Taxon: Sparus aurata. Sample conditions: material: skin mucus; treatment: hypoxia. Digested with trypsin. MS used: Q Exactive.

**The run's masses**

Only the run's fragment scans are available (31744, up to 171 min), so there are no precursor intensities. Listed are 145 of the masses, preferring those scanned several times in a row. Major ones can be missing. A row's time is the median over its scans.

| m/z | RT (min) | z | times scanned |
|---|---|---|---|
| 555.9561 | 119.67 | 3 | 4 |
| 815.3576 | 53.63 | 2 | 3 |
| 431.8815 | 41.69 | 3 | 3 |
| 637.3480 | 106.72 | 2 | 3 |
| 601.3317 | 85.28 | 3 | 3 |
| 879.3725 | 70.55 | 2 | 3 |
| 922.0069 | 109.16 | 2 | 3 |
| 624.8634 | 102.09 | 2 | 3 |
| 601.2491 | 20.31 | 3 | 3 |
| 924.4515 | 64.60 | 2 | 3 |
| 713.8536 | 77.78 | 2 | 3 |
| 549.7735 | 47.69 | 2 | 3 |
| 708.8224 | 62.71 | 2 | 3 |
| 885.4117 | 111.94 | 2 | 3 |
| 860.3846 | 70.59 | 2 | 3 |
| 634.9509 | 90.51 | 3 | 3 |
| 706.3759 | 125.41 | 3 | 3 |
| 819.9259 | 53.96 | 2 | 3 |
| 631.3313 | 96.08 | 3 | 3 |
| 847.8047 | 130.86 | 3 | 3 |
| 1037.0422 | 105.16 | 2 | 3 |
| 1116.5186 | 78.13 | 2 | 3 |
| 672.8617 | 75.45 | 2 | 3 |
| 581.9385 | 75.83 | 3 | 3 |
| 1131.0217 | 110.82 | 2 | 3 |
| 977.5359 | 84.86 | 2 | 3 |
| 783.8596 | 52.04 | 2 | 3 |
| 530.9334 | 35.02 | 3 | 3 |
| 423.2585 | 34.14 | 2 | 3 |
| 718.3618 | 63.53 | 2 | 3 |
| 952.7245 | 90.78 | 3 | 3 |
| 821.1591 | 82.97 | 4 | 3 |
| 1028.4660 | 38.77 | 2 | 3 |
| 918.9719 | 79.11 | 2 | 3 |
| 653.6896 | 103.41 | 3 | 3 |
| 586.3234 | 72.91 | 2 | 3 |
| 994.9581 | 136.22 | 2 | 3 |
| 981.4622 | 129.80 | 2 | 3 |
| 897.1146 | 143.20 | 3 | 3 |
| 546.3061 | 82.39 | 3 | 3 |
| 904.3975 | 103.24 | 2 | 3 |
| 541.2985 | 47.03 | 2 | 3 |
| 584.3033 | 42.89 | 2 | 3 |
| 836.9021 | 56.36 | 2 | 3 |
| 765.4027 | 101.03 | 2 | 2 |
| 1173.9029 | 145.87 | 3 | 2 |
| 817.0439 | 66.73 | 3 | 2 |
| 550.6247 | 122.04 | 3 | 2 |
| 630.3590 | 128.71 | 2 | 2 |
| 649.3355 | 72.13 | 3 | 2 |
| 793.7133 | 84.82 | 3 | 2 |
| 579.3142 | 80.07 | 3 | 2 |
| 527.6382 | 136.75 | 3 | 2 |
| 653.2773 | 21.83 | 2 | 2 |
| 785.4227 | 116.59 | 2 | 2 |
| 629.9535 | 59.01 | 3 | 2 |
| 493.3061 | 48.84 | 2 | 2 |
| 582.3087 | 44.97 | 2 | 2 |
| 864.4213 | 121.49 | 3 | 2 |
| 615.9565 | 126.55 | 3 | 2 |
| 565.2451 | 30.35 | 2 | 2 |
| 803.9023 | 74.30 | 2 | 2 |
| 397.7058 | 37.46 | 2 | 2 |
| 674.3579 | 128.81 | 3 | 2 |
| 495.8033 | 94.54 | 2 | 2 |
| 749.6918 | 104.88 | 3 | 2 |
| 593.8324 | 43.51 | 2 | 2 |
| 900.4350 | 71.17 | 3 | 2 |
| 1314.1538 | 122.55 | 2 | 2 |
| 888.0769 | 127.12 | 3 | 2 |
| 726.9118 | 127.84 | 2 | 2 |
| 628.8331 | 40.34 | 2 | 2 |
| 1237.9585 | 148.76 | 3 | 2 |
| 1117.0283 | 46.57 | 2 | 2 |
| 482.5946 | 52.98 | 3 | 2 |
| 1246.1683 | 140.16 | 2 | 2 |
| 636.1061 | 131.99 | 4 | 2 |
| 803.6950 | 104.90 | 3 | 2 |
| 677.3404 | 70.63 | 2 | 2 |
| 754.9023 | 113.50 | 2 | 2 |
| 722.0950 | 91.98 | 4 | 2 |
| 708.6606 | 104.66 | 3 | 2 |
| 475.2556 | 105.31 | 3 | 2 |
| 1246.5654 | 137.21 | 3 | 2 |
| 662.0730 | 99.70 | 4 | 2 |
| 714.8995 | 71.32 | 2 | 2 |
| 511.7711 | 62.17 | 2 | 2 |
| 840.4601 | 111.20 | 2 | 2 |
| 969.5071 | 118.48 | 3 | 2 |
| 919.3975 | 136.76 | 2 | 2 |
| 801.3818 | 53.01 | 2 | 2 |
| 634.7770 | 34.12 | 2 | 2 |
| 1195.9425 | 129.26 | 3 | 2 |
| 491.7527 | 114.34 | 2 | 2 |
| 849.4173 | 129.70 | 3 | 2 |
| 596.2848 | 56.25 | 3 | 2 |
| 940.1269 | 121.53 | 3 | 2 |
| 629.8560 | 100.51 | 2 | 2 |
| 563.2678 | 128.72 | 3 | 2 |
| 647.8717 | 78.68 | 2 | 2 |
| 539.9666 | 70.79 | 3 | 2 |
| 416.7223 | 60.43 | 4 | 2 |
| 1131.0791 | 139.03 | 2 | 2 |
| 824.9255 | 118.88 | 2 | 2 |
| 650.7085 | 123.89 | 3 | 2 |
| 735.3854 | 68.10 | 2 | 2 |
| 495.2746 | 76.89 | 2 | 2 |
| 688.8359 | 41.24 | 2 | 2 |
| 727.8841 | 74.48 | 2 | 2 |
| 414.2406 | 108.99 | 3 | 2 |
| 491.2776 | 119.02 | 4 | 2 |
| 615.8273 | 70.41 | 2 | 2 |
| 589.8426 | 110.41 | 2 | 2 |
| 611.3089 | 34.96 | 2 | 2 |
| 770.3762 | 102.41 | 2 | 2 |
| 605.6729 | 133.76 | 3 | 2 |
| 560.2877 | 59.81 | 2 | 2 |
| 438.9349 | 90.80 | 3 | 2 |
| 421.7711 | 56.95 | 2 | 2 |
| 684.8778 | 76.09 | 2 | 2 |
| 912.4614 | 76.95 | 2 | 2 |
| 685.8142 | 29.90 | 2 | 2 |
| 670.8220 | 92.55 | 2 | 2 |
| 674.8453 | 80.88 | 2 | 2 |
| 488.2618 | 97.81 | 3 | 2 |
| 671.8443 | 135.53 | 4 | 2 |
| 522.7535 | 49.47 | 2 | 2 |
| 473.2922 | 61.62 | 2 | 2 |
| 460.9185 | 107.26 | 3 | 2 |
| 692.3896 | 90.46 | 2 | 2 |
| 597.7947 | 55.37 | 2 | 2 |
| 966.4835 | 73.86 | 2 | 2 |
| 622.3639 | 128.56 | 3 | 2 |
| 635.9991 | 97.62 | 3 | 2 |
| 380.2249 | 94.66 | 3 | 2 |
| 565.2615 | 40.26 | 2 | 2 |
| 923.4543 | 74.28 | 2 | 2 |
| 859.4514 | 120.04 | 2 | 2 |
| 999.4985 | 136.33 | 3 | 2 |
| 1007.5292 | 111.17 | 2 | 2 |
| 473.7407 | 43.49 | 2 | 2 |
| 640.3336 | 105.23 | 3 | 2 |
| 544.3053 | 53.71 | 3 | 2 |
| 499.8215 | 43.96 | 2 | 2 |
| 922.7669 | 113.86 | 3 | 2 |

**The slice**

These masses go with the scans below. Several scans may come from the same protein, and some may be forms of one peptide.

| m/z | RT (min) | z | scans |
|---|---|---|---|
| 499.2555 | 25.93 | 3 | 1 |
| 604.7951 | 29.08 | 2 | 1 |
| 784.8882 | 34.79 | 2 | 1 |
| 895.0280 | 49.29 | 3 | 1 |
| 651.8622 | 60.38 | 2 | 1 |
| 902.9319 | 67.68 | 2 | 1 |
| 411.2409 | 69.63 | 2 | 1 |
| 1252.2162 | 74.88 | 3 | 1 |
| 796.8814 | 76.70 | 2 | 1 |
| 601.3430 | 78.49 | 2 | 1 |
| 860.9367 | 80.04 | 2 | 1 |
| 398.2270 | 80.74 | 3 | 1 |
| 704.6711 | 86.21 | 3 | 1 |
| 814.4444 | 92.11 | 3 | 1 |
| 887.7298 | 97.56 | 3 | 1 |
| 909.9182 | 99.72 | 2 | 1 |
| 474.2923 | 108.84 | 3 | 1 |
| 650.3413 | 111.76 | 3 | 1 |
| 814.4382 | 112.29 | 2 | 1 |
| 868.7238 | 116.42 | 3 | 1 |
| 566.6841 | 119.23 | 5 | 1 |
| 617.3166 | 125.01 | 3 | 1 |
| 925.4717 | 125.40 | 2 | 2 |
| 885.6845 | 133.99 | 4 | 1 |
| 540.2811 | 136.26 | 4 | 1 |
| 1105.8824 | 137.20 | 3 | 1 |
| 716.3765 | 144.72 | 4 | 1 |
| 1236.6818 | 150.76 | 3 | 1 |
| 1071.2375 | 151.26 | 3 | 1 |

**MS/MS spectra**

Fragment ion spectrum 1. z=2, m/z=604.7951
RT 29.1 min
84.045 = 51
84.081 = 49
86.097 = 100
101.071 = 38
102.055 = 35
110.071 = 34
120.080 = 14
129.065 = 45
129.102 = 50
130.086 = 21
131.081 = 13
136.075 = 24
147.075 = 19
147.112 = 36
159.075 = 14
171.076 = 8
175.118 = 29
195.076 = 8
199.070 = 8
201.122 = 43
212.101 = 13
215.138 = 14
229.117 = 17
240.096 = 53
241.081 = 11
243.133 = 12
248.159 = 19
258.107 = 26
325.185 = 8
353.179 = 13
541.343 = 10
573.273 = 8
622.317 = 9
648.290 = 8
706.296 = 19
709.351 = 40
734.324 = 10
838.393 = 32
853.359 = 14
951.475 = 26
Shortlist:
1) EQLESC(+57.02)TITK (0.99)
Protein: Ephrin-B2a (EFNB2, A0A671XSN4)
Ion assignments: immonium E-H2O 84.045; immonium K-NH3 84.081; immonium L/I 86.097; immonium Q 101.071; a1 102.055; y1-H2O 129.102; y1-NH3 130.086; y1 147.112; int TI 215.138; b2-H2O 240.096; b2-NH3 241.081; int LE 243.133; y2 248.159; b2 258.107; b3-H2O 353.179; y5 622.317; y6 709.351; y7 838.393; y8 951.475

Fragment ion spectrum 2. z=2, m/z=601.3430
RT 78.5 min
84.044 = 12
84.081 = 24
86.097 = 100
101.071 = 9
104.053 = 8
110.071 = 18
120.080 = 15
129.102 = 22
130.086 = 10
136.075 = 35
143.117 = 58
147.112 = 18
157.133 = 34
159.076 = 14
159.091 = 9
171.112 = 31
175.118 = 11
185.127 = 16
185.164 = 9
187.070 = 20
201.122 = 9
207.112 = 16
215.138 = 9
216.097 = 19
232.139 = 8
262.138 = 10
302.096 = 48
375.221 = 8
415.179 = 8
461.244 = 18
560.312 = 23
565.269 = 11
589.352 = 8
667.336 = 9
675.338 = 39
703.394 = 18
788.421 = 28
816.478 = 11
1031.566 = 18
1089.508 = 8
Shortlist:
1) AVTNINTLLDK (0.99)
Protein: Ubiquitin protein ligase E3 component n-recognin 4 (UBR4, A0A671TLH6)
Ion assignments: immonium K-NH3 84.081; immonium L/I 86.097; y1-H2O 129.102; y1-NH3 130.086; a2 143.117; y1 147.112; b2 171.112; y2 262.138; y3 375.221; y5 589.352; y6 703.394; y7 816.478; y9 1031.566

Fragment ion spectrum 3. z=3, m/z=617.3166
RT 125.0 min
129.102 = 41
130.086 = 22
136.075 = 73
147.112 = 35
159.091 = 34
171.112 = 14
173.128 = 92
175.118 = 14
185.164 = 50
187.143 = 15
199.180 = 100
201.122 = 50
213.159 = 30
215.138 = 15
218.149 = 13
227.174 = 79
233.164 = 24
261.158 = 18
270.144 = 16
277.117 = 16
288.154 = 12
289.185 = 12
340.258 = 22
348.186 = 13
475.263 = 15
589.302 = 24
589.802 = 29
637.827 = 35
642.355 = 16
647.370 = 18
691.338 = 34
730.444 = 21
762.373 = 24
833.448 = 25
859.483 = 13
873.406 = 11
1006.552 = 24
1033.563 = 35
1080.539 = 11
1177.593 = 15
Shortlist:
1) LIILNDYDQASEWAAK (0.99)
Protein: Glucosamine-6-phosphate isomerase (GNPDA1, A0A671WXN5)
Ion assignments: y1-H2O 129.102; y1-NH3 130.086; immonium Y 136.075; y1 147.112; immonium W 159.091; a2 199.180; y2-NH3 201.122; y2 218.149; b2 227.174; y3 289.185; b3 340.258; y4 475.263; y6 691.338; y7 762.373; y8-NH3 873.406
Probable co-eluting peptide: TVSLWSLVNSK [z=2] - b3 288.154; y3 348.186; y6 647.370; y7 833.448; y9 1033.563

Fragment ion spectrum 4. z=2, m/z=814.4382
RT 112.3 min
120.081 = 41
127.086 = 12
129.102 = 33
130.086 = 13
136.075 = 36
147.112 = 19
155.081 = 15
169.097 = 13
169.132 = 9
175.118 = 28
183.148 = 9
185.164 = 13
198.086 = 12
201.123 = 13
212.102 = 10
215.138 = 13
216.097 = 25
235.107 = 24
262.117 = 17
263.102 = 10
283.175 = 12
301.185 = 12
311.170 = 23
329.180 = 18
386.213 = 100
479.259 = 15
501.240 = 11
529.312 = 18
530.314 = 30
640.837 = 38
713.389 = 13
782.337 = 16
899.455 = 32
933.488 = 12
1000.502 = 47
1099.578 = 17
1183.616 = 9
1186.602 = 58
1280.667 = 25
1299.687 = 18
Shortlist:
1) GGTLLSVTGEVIDPNR (0.99)
Protein: Cleavage stimulation factor, 3' pre-RNA, subunit 2 (CSTF2, A0A671W9D6)
Ion assignments: y1 175.118; b3-H2O 198.086; int LS 201.123; int PN 212.102; int TL 215.138; b3 216.097; a4 301.185; b4-H2O 311.170; b4 329.180; y3 386.213; y4 501.240; y6 713.389; y8 899.455; y9 1000.502; y10 1099.578; y11 1186.602; y12 1299.687

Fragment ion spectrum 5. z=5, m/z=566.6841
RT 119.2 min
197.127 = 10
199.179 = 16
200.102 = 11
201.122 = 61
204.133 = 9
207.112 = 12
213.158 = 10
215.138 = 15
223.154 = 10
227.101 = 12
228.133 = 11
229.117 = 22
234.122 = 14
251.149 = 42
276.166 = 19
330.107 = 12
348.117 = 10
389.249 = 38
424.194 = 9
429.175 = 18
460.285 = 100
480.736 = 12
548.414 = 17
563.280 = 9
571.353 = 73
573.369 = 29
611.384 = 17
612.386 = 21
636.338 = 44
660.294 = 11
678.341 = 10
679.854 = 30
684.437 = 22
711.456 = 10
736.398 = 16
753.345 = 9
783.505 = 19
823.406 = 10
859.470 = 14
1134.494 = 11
Shortlist:
1) LHAQFPEHYPDNNHKPEMAIALTR (0.90)
Protein: Mannose-6-phosphate isomerase (MPI, A0A671X7M3)
Ion assignments: a2 223.154; b2 251.149; y2 276.166; y3 389.249; int PEMA 429.175; y4 460.285; b8++ 480.736; prec-NH3^5 563.280; y5 573.369; b7 823.406

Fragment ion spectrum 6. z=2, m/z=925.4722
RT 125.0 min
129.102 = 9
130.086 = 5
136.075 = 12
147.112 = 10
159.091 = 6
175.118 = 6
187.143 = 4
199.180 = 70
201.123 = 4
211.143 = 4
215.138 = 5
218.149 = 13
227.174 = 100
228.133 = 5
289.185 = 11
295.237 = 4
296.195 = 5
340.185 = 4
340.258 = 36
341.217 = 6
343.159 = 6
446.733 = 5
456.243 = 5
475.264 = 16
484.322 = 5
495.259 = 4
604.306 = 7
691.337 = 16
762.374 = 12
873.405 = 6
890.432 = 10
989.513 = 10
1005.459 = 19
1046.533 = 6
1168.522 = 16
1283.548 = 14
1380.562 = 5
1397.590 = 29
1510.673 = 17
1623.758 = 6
Same neutral mass as scan 3, at another charge and at about the same time. The peaks in common include scan 3's b2, b3, y1, y2, y3, y4, y6 and y7.
Shortlist:
1) LIILNDYDQASEWAAK (0.99)
Protein: Glucosamine-6-phosphate isomerase (GNPDA1, A0A671WXN5)
Ion assignments: y1-H2O 129.102; y1-NH3 130.086; immonium Y 136.075; y1 147.112; immonium W 159.091; a2 199.180; y2-NH3 201.123; y2 218.149; b2 227.174; int LN 228.133; y3 289.185; b3 340.258; int ILN 341.217; int LND 343.159; int ILND 456.243; y4 475.264; y5 604.306; y6 691.337; y7 762.374; y8-NH3 873.405; y8 890.432; y9 1005.459; y10 1168.522; y11 1283.548; y12-NH3 1380.562; y12 1397.590; y13 1510.673; y14 1623.758

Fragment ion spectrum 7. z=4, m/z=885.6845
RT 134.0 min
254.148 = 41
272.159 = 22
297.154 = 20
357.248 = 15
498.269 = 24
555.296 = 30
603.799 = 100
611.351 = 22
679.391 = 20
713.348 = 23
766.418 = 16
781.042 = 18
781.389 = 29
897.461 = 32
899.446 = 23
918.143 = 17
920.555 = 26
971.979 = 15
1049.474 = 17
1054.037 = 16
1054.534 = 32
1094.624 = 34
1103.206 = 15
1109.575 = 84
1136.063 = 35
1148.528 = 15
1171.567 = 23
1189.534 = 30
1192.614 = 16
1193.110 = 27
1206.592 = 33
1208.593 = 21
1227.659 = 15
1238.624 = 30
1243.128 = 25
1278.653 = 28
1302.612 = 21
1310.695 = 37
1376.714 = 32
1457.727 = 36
Shortlist:
1) SQQGEEEPVATSQLLRPHTASSPPDMSPFFLR (0.90)
Protein: Ubiquitin protein ligase E3 component n-recognin 4 (UBR4, A0A671TLH6)
Ion assignments: int VAT-H2O 254.148; int VAT 272.159; y10++ 603.799; y5 679.391; y6 766.418; y7 897.461; y25+++ 918.143; y17++ 971.979; y21++ 1192.614; y21++ isotope 1193.110; y10 1206.592; y22++ 1243.128; y23++ 1278.653; y25++ 1376.714

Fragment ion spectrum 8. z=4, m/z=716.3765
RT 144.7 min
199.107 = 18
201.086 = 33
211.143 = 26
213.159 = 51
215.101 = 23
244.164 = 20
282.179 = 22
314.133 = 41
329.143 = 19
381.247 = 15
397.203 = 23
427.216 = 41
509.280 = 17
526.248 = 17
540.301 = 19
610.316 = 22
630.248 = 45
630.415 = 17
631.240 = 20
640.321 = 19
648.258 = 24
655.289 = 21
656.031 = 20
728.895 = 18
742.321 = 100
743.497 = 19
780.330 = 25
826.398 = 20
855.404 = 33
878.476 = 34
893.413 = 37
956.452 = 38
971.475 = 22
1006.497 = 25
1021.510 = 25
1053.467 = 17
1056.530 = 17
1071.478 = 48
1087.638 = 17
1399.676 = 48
Shortlist:
1) LVVGGDPLAVIEDGKPYAELWMGAHPK (0.90)
Protein: Mannose-6-phosphate isomerase (MPI, A0A671X7M3)
Ion assignments: b2 213.159; y2 244.164; int PLA 282.179; int VGGD 329.143; int PLAV 381.247; y5 509.280; y9-NH3++ 526.248; y6 640.321; y7 826.398; y17++ 971.475; y19++ 1056.530; y12 1399.676
Probable co-eluting peptide: EAFDNAIAELDTLSEESYK [z=3] - b2 201.086; y3 397.203; b6 648.258; y5 655.289; y6 742.321; y7 855.404; y8 956.452; y9 1071.478

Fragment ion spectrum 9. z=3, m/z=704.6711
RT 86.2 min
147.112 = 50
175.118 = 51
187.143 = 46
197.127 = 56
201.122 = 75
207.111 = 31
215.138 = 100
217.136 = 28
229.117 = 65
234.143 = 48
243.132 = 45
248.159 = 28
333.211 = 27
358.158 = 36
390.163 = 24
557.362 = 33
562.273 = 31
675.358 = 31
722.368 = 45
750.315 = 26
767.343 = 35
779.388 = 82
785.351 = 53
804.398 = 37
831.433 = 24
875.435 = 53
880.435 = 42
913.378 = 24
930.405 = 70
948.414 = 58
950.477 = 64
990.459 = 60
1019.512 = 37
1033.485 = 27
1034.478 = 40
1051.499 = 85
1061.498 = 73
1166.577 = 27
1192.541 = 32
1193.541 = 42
Shortlist:
1) QIHDGFSYIGNTGPYEVSK (0.99)
Protein: Translin-associated protein X (TSNAX, A0A671VLK0)
Ion assignments: y1 147.112; y2 234.143; y3 333.211; int PYE 390.163; y6 722.368; b7-H2O 767.343; y7 779.388; b7 785.351; y8 880.435; b8-H2O 930.405; b8 948.414; y10-H2O 1033.485; y10-NH3 1034.478; y10 1051.499; b9 1061.498

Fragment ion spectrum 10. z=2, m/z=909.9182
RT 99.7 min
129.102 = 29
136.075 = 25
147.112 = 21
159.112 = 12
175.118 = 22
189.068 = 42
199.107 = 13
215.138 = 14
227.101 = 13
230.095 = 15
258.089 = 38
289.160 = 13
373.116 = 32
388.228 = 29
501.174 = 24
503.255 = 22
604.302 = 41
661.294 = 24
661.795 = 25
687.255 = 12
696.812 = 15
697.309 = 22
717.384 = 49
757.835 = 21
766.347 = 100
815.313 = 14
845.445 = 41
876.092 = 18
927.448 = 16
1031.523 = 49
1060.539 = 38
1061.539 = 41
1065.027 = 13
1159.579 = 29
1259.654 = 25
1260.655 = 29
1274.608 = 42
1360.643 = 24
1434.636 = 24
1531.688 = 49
Shortlist:
1) MGVPC(+57.02)DQWQLTDVNR (0.99)
Protein: Myotubularin related protein 6 (MTMR6, A0A671WC50)
Ion assignments: y1 175.118; b2 189.068; int LT 215.138; int PC(+57.02)-CO 230.095; int PC(+57.02) 258.089; y2 289.160; int PC(+57.02)D 373.116; y3 388.228; int PC(+57.02)DQ 501.174; y4 503.255; y5 604.302; int PC(+57.02)DQW 687.255; y6 717.384; y12-NH3++ 757.835; y12++ 766.347; int PC(+57.02)DQWQ 815.313; y7 845.445; y8 1031.523; y9 1159.579; y10 1274.608; y11 1434.636; y12 1531.688

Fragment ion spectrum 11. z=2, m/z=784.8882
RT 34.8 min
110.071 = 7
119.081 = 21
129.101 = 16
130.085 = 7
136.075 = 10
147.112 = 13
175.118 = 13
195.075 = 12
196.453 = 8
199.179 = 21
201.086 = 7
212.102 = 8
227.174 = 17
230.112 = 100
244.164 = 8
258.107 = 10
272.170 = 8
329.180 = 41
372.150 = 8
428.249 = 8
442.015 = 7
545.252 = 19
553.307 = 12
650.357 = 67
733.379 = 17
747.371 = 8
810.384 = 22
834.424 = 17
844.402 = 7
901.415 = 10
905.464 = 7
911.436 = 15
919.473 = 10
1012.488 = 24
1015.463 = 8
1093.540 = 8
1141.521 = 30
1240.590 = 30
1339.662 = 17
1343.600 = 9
Shortlist:
1) TQVVETTC(+57.02)PPPSPR (0.99)
Protein: Kelch domain containing 4 (KLHDC4, A0A671UUZ0)
Ion assignments: y1 175.118; b2-H2O 212.102; b2 230.112; y2 272.170; b3 329.180; b4 428.249; y5 553.307; y6 650.357; y7 810.384; y8 911.436; y9 1012.488; y10 1141.521; y11 1240.590; y12 1339.662

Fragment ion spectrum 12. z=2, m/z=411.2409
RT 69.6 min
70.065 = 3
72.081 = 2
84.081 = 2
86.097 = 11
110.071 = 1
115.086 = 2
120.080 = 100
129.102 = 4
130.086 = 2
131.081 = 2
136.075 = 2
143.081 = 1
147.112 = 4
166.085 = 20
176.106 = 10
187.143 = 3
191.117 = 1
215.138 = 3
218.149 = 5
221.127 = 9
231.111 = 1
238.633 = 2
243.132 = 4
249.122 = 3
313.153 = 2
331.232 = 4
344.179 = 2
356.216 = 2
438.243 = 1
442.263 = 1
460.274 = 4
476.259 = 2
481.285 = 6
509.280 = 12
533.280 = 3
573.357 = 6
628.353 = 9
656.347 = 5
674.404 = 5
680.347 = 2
Shortlist:
1) FTIELAK (0.99)
Protein: glutamate dehydrogenase [NAD(P)(+)] (GLUD2, A0A671YX47)
Ion assignments: immonium K-NH3 84.081; immonium L/I 86.097; immonium F 120.080; y1-H2O 129.102; y1-NH3 130.086; y1 147.112; int TI-CO 187.143; int TI 215.138; y2 218.149; a2 221.127; b2-H2O 231.111; int IE 243.132; b2 249.122; y3 331.232; int TIE 344.179; int IEL 356.216; y4-H2O 442.263; y4 460.274; y5 573.357; y6 674.404

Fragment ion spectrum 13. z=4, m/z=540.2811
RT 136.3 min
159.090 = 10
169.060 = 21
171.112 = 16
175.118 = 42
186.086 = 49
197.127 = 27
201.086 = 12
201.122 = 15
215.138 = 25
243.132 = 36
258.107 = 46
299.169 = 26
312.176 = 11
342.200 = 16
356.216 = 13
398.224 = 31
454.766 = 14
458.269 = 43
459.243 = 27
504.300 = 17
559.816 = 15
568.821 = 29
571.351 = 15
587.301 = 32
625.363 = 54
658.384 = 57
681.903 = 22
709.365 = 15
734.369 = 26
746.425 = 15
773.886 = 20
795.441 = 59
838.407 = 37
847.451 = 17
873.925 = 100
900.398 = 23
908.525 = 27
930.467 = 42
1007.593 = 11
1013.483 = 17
Shortlist:
1) IGQIAEELRGEDIFQFHR (0.99)
Protein: Translin-associated protein X (TSNAX, A0A671VLK0)
Ion assignments: b2 171.112; y1 175.118; b3 299.169; y2 312.176; y3 459.243; y4 587.301; y11++ 709.365; y5 734.369; y12++ 773.886; y13++ 838.407; y6 847.451; y14++ 873.925; y15++ 930.467
Probable co-eluting peptide: GAEILEVLHSLPSVR [z=3] - b3 258.107; y4 458.269; y5 571.351; y6 658.384; y7 795.441; y8 908.525; y9 1007.593

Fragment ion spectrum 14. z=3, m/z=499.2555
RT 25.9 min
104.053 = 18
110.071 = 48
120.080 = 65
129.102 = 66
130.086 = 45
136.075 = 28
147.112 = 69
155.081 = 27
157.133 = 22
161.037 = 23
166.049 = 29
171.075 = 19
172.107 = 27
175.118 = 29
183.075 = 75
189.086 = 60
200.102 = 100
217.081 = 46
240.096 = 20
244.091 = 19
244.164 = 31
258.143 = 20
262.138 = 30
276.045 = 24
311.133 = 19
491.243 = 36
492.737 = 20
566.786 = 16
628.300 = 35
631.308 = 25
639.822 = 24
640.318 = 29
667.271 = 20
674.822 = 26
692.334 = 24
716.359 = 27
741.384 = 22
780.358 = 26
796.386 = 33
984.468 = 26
Shortlist:
1) AQQALNELHTQDK (0.99)
Protein: Ubiquitin protein ligase E3 component n-recognin 4 (UBR4, A0A671TLH6)
Ion assignments: immonium H 110.071; y1-H2O 129.102; y1-NH3 130.086; y1 147.112; a2 172.107; b2-NH3 183.075; b2 200.102; int NE 244.091; y2 262.138; b3-NH3 311.133; y4 491.243; y8++ 492.737; y5 628.300; y11-H2O++ 639.822; y11-NH3++ 640.318; y6 741.384; y8 984.468

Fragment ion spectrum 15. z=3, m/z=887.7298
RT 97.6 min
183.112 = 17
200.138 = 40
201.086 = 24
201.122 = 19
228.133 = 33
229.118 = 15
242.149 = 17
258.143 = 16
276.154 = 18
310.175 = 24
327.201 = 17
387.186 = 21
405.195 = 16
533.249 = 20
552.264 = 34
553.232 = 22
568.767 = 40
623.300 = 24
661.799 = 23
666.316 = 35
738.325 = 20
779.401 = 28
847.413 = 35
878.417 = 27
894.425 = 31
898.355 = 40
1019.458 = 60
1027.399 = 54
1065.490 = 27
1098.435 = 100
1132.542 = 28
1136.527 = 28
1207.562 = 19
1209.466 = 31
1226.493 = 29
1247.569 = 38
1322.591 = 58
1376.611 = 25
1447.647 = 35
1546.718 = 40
Shortlist:
1) AENTHILDGNAADLQAEC(+57.02)DAFEEK (0.99)
Protein: Glucosamine-6-phosphate isomerase (GNPDA1, A0A671WXN5)
Ion assignments: b2 201.086; int LD-CO 201.122; int LD 229.118; int LQ 242.149; y2-H2O 258.143; y2 276.154; y3-H2O 387.186; y3 405.195; b10++ 533.249; y4 552.264; b5 553.232; b11++ 568.767; y5 623.300; b13++ 661.799; b6 666.316; y6 738.325; b7 779.401; b8 894.425; y7 898.355; y8 1027.399; b10 1065.490; y9 1098.435; b11 1136.527; b12 1207.562; y10-NH3 1209.466; y10 1226.493; b13 1322.591; b15-NH3 1546.718
Probable co-eluting peptide: QVVAEDLGDSDEDLLR [z=2] - b2 228.133; b3 327.201; y7 847.413; y9 1019.458; y10 1132.542; y11 1247.569; y12 1376.611; y13 1447.647

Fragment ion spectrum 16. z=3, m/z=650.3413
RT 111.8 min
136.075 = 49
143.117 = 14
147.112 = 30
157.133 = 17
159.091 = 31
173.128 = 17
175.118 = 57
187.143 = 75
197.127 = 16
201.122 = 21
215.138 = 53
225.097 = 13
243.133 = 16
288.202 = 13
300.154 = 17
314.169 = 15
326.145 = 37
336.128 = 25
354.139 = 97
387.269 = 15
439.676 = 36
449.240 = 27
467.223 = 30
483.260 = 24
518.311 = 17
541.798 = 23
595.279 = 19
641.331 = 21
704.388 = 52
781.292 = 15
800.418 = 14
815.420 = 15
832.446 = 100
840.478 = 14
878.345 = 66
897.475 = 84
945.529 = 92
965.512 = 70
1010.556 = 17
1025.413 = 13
Shortlist:
1) AALGSGLDGEIPNLHLTDR (0.60)
Protein: CCR4-NOT transcription complex subunit 3 (CNOT3, A0A671XJ02), if the peptide is right
Ion assignments: y1 175.118; y8++ 483.260; y5 641.331; y8 965.512

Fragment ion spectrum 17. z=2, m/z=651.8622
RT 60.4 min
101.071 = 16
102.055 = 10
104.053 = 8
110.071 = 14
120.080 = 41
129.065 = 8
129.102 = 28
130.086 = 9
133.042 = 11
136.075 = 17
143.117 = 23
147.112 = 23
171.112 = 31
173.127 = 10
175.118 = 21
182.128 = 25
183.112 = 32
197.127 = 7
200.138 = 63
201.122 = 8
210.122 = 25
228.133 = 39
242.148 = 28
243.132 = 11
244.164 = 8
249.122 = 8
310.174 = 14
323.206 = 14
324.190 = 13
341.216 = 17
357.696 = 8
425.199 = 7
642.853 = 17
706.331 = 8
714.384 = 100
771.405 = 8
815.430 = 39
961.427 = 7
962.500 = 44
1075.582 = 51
Shortlist:
1) QVLFTPATQAAR (0.90)
Protein: Ubiquitin protein ligase E3 component n-recognin 4 (UBR4, A0A671TLH6)
Ion assignments: a1 101.071; immonium F 120.080; y1 175.118; a2 200.138; b2-H2O 210.122; b2 228.133; int FT 249.122; b3-H2O 323.206; b3-NH3 324.190; b3 341.216; y7++ 357.696; prec-H2O++ 642.853; y7 714.384; y8 815.430; y9 962.500; y10 1075.582

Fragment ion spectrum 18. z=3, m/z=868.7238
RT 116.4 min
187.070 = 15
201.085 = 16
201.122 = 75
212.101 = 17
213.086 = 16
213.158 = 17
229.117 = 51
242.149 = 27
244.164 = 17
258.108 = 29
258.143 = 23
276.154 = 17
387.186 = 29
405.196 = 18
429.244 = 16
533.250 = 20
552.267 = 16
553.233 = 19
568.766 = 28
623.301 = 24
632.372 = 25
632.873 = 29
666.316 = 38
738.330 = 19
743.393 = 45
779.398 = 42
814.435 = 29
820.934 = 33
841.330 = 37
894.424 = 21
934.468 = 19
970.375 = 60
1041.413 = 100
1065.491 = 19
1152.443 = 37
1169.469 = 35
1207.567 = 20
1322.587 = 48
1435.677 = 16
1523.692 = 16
Against scan 15, this peptide measures about 57.02 Da lighter. The peaks in common include scan 15's b11++, b12, b13, y2, y3, y4, y5 and y6. Moved by the same mass: scan 15's y7 to 841.330, y8 to 970.375, y9 to 1041.413, y10 to 1169.469.
Shortlist:
1) AENTHILDGNAADLQAECDAFEEK (0.99)
Protein: Glucosamine-6-phosphate isomerase (GNPDA1, A0A671WXN5)
Ion assignments: int AD 187.070; b2 201.085; int LD-CO 201.122; int LD 229.117; int LQ 242.149; int AAD 258.108; y2-H2O 258.143; y2 276.154; y3-H2O 387.186; y3 405.196; b10++ 533.250; y4 552.267; b5 553.233; b11++ 568.766; y5 623.301; b6 666.316; y6 738.330; b7 779.398; y7 841.330; b8 894.424; y8 970.375; y9 1041.413; b10 1065.491; y10-NH3 1152.443; y10 1169.469; b12 1207.567; b13 1322.587; b14 1435.677

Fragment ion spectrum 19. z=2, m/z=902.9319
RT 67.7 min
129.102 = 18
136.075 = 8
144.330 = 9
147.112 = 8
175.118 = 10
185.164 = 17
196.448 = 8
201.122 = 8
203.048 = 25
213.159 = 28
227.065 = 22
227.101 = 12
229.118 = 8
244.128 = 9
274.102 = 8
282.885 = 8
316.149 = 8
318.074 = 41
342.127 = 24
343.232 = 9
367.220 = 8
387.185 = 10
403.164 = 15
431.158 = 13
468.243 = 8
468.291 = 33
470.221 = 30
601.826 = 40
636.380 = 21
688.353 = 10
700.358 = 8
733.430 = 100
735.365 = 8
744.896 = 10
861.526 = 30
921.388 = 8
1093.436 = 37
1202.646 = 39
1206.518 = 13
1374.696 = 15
Shortlist:
1) VLASDLIGDNSQSENDK (0.90)
Protein: Forkhead box protein K2 (FOXK2, A0A671VSA1)
Ion assignments: y1-H2O 129.102; y1 147.112; a2 185.164; b2 213.159; y2-H2O 244.128; b5-H2O 468.243; y8 921.388; y10 1093.436; y11 1206.518

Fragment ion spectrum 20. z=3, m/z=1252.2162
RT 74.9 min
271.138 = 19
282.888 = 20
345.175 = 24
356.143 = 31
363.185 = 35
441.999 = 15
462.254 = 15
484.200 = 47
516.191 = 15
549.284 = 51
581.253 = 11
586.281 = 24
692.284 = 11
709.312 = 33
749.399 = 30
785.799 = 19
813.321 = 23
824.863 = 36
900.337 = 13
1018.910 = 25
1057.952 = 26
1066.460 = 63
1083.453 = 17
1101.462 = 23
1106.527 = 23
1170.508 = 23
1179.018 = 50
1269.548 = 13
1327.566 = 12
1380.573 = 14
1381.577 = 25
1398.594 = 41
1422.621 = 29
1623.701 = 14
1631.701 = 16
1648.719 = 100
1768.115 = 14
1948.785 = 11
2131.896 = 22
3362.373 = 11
Shortlist:
1) AAQLDSPTDDSPAEPQPEEQPESNDNNESLSVESK (0.90)
Protein: Uncharacterized protein (ppp4r1l, A0A671U3J2)
Ion assignments: b3 271.138; y3-H2O 345.175; int PEE 356.143; y3 363.185; y4 462.254; int QPEE 484.200; int PTDDS 516.191; y5 549.284; int PQPEE 581.253; b6 586.281; int PQPEEQ 709.312; y7 749.399; y15++ 824.863; y19-NH3++ 1057.952; y19++ 1066.460; b11-H2O 1083.453; b11 1101.462; y10 1106.527; y21-NH3++ 1170.508; y21++ 1179.018; b13 1269.548; b14-H2O 1380.573; b14-NH3 1381.577; b14 1398.594; y13 1422.621; b16 1623.701; y15-NH3 1631.701; y15 1648.719; y19 2131.896

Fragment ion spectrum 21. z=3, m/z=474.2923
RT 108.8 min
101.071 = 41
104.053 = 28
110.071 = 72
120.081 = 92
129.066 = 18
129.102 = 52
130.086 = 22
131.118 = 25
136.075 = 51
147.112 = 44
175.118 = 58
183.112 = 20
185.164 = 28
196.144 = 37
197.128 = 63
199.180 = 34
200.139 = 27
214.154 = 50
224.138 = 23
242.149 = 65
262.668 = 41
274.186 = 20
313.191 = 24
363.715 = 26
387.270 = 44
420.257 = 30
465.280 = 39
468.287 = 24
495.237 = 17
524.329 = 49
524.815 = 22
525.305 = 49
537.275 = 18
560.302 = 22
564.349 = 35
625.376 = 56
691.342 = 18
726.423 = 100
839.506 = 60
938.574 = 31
Shortlist:
1) QLLQVLTTHIVR (0.99)
Protein: Ubiquitin protein ligase E3 component n-recognin 4 (UBR4, A0A671TLH6)
Ion assignments: a1 101.071; immonium H 110.071; y1 175.118; a2 214.154; b2-H2O 224.138; b2 242.149; y4++ 262.668; y2 274.186; y5++ 313.191; y6++ 363.715; y3 387.270; y7++ 420.257; b4-H2O 465.280; prec-H2O+++ 468.287; y4 524.329; y9-H2O++ 524.815; y9-NH3++ 525.305; b5-H2O 564.349; y5 625.376; y6 726.423; y7 839.506; y8 938.574

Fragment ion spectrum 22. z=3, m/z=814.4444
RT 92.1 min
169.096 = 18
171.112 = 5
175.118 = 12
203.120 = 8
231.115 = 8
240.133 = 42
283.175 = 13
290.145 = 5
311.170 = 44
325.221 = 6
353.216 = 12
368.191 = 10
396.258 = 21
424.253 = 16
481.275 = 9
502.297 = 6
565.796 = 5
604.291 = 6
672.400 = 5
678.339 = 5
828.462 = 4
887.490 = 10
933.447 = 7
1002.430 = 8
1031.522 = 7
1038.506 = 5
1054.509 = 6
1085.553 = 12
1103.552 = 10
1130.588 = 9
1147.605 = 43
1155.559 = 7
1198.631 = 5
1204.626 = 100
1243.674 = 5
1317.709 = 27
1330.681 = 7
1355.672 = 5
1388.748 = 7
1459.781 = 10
Shortlist:
1) GLATQHPPTQVLIGTDSITNLHK (0.60)
Protein: Ubiquitin protein ligase E3 component n-recognin 4 (UBR4, A0A671TLH6), if the peptide is right
Ion assignments: b2 171.112; b11++ 565.796; b10 1031.522; y10 1085.553; b11 1130.588; y11 1198.631; b12 1243.674
Probable co-eluting peptide: GAGIGGLGITVEGPSESK [z=2] - y6 604.291; y9 933.447; y11 1103.552; y14 1330.681

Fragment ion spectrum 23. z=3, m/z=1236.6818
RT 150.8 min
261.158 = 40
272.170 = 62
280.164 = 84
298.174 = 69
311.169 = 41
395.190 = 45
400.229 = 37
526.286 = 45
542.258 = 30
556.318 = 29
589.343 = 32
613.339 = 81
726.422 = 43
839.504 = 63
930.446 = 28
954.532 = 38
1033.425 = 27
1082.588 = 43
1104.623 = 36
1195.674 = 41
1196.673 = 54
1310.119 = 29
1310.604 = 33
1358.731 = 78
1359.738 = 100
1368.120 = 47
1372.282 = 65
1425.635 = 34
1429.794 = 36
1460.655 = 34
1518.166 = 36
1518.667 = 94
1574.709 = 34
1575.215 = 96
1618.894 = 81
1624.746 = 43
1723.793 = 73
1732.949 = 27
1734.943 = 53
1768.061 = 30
Shortlist:
1) QISTFSSVDPNVILPLHQLPSLQAIYTLDAVISK (0.60)
Protein: Ubiquitin protein ligase E3 component n-recognin 4 (UBR4, A0A671TLH6), if the peptide is right
Ion assignments: b3-H2O 311.169; y10-H2O 1104.623; y25++ 1372.282; y26++ 1429.794; y15 1618.894

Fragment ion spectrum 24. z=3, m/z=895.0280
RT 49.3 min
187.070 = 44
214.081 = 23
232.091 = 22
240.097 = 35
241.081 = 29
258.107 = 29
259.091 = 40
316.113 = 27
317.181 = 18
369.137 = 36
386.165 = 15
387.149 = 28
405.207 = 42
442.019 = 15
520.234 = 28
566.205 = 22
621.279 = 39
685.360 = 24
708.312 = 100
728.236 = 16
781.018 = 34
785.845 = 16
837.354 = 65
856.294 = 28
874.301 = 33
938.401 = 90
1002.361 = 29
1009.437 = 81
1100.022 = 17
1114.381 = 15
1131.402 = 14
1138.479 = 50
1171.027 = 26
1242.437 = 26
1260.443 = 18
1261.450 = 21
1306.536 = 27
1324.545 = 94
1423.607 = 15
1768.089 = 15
Shortlist:
1) QQEEDDEQEEVGEEATESTDTER (0.98)
Protein: Myotubularin related protein 6 (MTMR6, A0A671WC50)
Ion assignments: int GE 187.070; b2-NH3 240.097; int EE-H2O 241.081; int QE 258.107; int EE 259.091; int GEE 316.113; b3-NH3 369.137; b3 386.165; int QEE 387.149; y3 405.207; y4 520.234; y5 621.279; y6 708.312; b6-NH3 728.236; y7 837.354; b7-H2O 856.294; b7 874.301; y8 938.401; b8 1002.361; y9 1009.437; b9-NH3 1114.381; b9 1131.402; y10 1138.479; b10-H2O 1242.437; b10 1260.443; b10 isotope 1261.450; y12-H2O 1306.536; y12 1324.545; y13 1423.607

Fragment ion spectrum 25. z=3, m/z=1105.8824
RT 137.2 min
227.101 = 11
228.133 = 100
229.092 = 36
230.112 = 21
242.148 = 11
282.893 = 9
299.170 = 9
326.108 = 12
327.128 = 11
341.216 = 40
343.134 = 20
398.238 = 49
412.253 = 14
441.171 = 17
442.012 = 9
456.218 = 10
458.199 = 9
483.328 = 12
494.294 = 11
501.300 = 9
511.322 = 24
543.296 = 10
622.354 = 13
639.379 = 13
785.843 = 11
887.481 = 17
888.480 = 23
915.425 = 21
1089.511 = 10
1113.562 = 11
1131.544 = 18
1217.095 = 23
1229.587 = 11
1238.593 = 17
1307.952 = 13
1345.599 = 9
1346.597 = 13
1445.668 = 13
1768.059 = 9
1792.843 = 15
Shortlist: no reliable match

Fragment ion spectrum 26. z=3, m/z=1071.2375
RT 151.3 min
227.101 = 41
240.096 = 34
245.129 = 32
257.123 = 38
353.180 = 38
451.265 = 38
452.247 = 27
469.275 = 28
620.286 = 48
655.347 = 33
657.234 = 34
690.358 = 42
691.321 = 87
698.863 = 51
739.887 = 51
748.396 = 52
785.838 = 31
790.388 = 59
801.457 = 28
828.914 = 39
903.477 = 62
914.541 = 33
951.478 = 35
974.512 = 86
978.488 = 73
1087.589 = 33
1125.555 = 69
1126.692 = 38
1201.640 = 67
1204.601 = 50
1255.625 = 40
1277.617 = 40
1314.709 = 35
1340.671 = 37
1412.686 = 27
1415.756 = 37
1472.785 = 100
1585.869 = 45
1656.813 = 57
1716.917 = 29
Shortlist:
1) QQLVKPEMNTLNVMLGTLNLALVAEQESK (0.99)
Protein: Ubiquitin protein ligase E3 component n-recognin 4 (UBR4, A0A671TLH6)
Ion assignments: int PE 227.101; b2-NH3 240.096; int ML 245.129; b2 257.123; b3-NH3 353.180; b4-H2O 451.265; y8++ 452.247; b4 469.275; y5 620.286; b12-NH3++ 690.358; y6 691.321; b12++ 698.863; b13-NH3++ 739.887; b13++ 748.396; y7 790.388; y8 903.477; y9 974.512; y10 1087.589; y11 1201.640; y12 1314.709; y13 1415.756; y14 1472.785; y15 1585.869; y16 1716.917

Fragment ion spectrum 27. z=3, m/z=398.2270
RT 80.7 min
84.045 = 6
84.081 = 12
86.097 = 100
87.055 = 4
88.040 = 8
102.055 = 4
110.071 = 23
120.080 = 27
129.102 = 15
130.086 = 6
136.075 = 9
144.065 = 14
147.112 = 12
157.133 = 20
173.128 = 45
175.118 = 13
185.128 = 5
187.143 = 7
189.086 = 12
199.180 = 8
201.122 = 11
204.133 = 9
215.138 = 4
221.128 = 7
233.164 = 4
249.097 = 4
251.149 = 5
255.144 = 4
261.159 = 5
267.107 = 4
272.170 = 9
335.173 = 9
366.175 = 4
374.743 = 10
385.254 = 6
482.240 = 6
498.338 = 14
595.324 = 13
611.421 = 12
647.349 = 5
Shortlist:
1) DTVEHLLLPR (0.99)
Protein: Uncharacterized protein (ppp4r1l, A0A671U3J2)
Ion assignments: immonium E-H2O 84.045; immonium L/I 86.097; a1 88.040; immonium E 102.055; immonium H 110.071; int TV-CO 173.128; y1 175.118; a2 189.086; int TV 201.122; int EH-H2O 249.097; int HL 251.149; y2-NH3 255.144; int EH 267.107; y2 272.170; int VEH 366.175; y6++ 374.743; y3 385.254; y4 498.338; y5 611.421

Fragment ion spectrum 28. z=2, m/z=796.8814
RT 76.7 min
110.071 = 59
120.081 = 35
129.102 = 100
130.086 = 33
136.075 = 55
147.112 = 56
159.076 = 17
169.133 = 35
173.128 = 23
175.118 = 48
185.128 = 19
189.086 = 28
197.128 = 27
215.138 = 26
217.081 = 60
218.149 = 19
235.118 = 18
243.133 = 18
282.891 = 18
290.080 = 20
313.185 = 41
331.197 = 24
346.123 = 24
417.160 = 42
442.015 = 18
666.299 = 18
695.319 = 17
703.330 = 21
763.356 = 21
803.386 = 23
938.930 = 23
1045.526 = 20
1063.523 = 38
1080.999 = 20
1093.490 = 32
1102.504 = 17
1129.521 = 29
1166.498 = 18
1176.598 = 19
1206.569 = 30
Shortlist:
1) SEEAIYDVAFHPSK (0.90)
Protein: Striatin-3 (STRN3, A0A671UCZ8)
Ion assignments: immonium H 110.071; immonium F 120.081; y1-H2O 129.102; y1-NH3 130.086; immonium Y 136.075; y1 147.112; int AI 185.128; a2 189.086; b2 217.081; int HP 235.118; y3-H2O 313.185; y3 331.197; b3 346.123; b4 417.160; y9 1063.523; y10 1176.598

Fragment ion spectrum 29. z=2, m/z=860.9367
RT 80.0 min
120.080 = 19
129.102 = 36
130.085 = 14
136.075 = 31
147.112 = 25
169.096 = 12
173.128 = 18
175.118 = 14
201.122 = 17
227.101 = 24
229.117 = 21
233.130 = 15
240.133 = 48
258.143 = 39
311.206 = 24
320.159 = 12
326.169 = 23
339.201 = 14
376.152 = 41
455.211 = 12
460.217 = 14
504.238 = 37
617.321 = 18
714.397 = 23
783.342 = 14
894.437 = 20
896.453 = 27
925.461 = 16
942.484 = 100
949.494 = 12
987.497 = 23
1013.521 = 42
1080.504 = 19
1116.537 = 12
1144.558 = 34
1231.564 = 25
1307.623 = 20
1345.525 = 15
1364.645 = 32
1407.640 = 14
Shortlist:
1) VGTVGYMAPEVINNEK (0.99)
Protein: G protein-coupled receptor kinase (grk5l, A0A671VTQ4)
Ion assignments: a2 129.102; y1-NH3 130.085; immonium Y 136.075; y1 147.112; int AP 169.096; int TV-CO 173.128; int TV 201.122; int PE 227.101; int EV 229.117; b3-H2O 240.133; b3 258.143; int VGY 320.159; int PEV 326.169; b4-H2O 339.201; y4 504.238; y5 617.321; y8-NH3 925.461; y8 942.484; y9 1013.521; y10 1144.558; y11 1307.623; y12 1364.645

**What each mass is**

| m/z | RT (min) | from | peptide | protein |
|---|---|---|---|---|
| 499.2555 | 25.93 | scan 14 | AQQALNELHTQDK | UBR4 |
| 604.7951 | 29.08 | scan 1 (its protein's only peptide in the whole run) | EQLESC(+57.02)TITK | EFNB2 (rests on one peptide) |
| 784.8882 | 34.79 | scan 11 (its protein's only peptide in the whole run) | TQVVETTC(+57.02)PPPSPR | KLHDC4 (rests on one peptide) |
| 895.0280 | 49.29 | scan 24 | QQEEDDEQEEVGEEATESTDTER | MTMR6 |
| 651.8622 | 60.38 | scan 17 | QVLFTPATQAAR | UBR4 |
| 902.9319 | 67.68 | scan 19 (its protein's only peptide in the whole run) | VLASDLIGDNSQSENDK | FOXK2 (rests on one peptide) |
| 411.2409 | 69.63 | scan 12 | FTIELAK | GLUD2 |
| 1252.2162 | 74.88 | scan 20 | AAQLDSPTDDSPAEPQPEEQPESNDNNESLSVESK | ppp4r1l |
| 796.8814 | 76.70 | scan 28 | SEEAIYDVAFHPSK | STRN3 |
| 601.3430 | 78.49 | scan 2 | AVTNINTLLDK | UBR4 |
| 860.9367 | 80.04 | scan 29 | VGTVGYMAPEVINNEK | grk5l |
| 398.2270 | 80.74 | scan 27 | DTVEHLLLPR | ppp4r1l |
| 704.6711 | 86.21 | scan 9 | QIHDGFSYIGNTGPYEVSK | TSNAX |
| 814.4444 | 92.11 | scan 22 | GLATQHPPTQVLIGTDSITNLHK (uncertain) | UBR4, if the peptide is right |
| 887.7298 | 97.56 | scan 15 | AENTHILDGNAADLQAEC(+57.02)DAFEEK | GNPDA1 |
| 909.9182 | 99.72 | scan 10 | MGVPC(+57.02)DQWQLTDVNR | MTMR6 |
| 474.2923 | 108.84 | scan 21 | QLLQVLTTHIVR | UBR4 |
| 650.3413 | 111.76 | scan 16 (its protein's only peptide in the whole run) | AALGSGLDGEIPNLHLTDR (uncertain) | CNOT3, if the peptide is right (rests on one peptide) |
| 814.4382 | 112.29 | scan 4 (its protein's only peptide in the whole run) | GGTLLSVTGEVIDPNR | CSTF2 (rests on one peptide) |
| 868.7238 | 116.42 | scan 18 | AENTHILDGNAADLQAECDAFEEK | GNPDA1 |
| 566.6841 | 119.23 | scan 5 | LHAQFPEHYPDNNHKPEMAIALTR | MPI |
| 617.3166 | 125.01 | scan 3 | LIILNDYDQASEWAAK | GNPDA1 |
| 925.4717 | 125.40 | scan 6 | LIILNDYDQASEWAAK | GNPDA1 |
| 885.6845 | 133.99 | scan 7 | SQQGEEEPVATSQLLRPHTASSPPDMSPFFLR | UBR4 |
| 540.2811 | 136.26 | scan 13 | IGQIAEELRGEDIFQFHR | TSNAX |
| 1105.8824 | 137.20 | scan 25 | no label | - |
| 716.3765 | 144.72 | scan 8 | LVVGGDPLAVIEDGKPYAELWMGAHPK | MPI |
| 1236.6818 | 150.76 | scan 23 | QISTFSSVDPNVILPLHQLPSLQAIYTLDAVISK (uncertain) | UBR4, if the peptide is right |
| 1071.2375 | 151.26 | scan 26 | QQLVKPEMNTLNVMLGTLNLALVAEQESK | UBR4 |

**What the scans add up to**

- Scans 2, 7, 14, 17, 21 and 26: 6 peptides of Ubiquitin protein ligase E3 component n-recognin 4 (UBR4, A0A671TLH6). These scans cover residues 1456-1467, 1804-1816, 3072-3103, 3678-3688, 4074-4085 and 4466-4494 of its 5093 residues. Scans 22 and 23 may belong here too.
- Scans 3, 6, 15 and 18: 2 peptides of Glucosamine-6-phosphate isomerase (GNPDA1, A0A671WXN5). These scans cover residues 3-18 and 101-124 of its 273 residues.
- Scans 5 and 8: 2 peptides of Mannose-6-phosphate isomerase (MPI, A0A671X7M3). These scans cover residues 30-56 and 121-144 of its 422 residues.
- Scans 9 and 13: 2 peptides of Translin-associated protein X (TSNAX, A0A671VLK0). These scans cover residues 96-113 and 216-234 of its 283 residues.
- Scans 10 and 24: 2 peptides of Myotubularin related protein 6 (MTMR6, A0A671WC50). These scans cover residues 149-163 and 600-622 of its 667 residues.
- Scans 20 and 27: 2 peptides of Uncharacterized protein (ppp4r1l, A0A671U3J2). These scans cover residues 222-231 and 547-581 of its 1014 residues.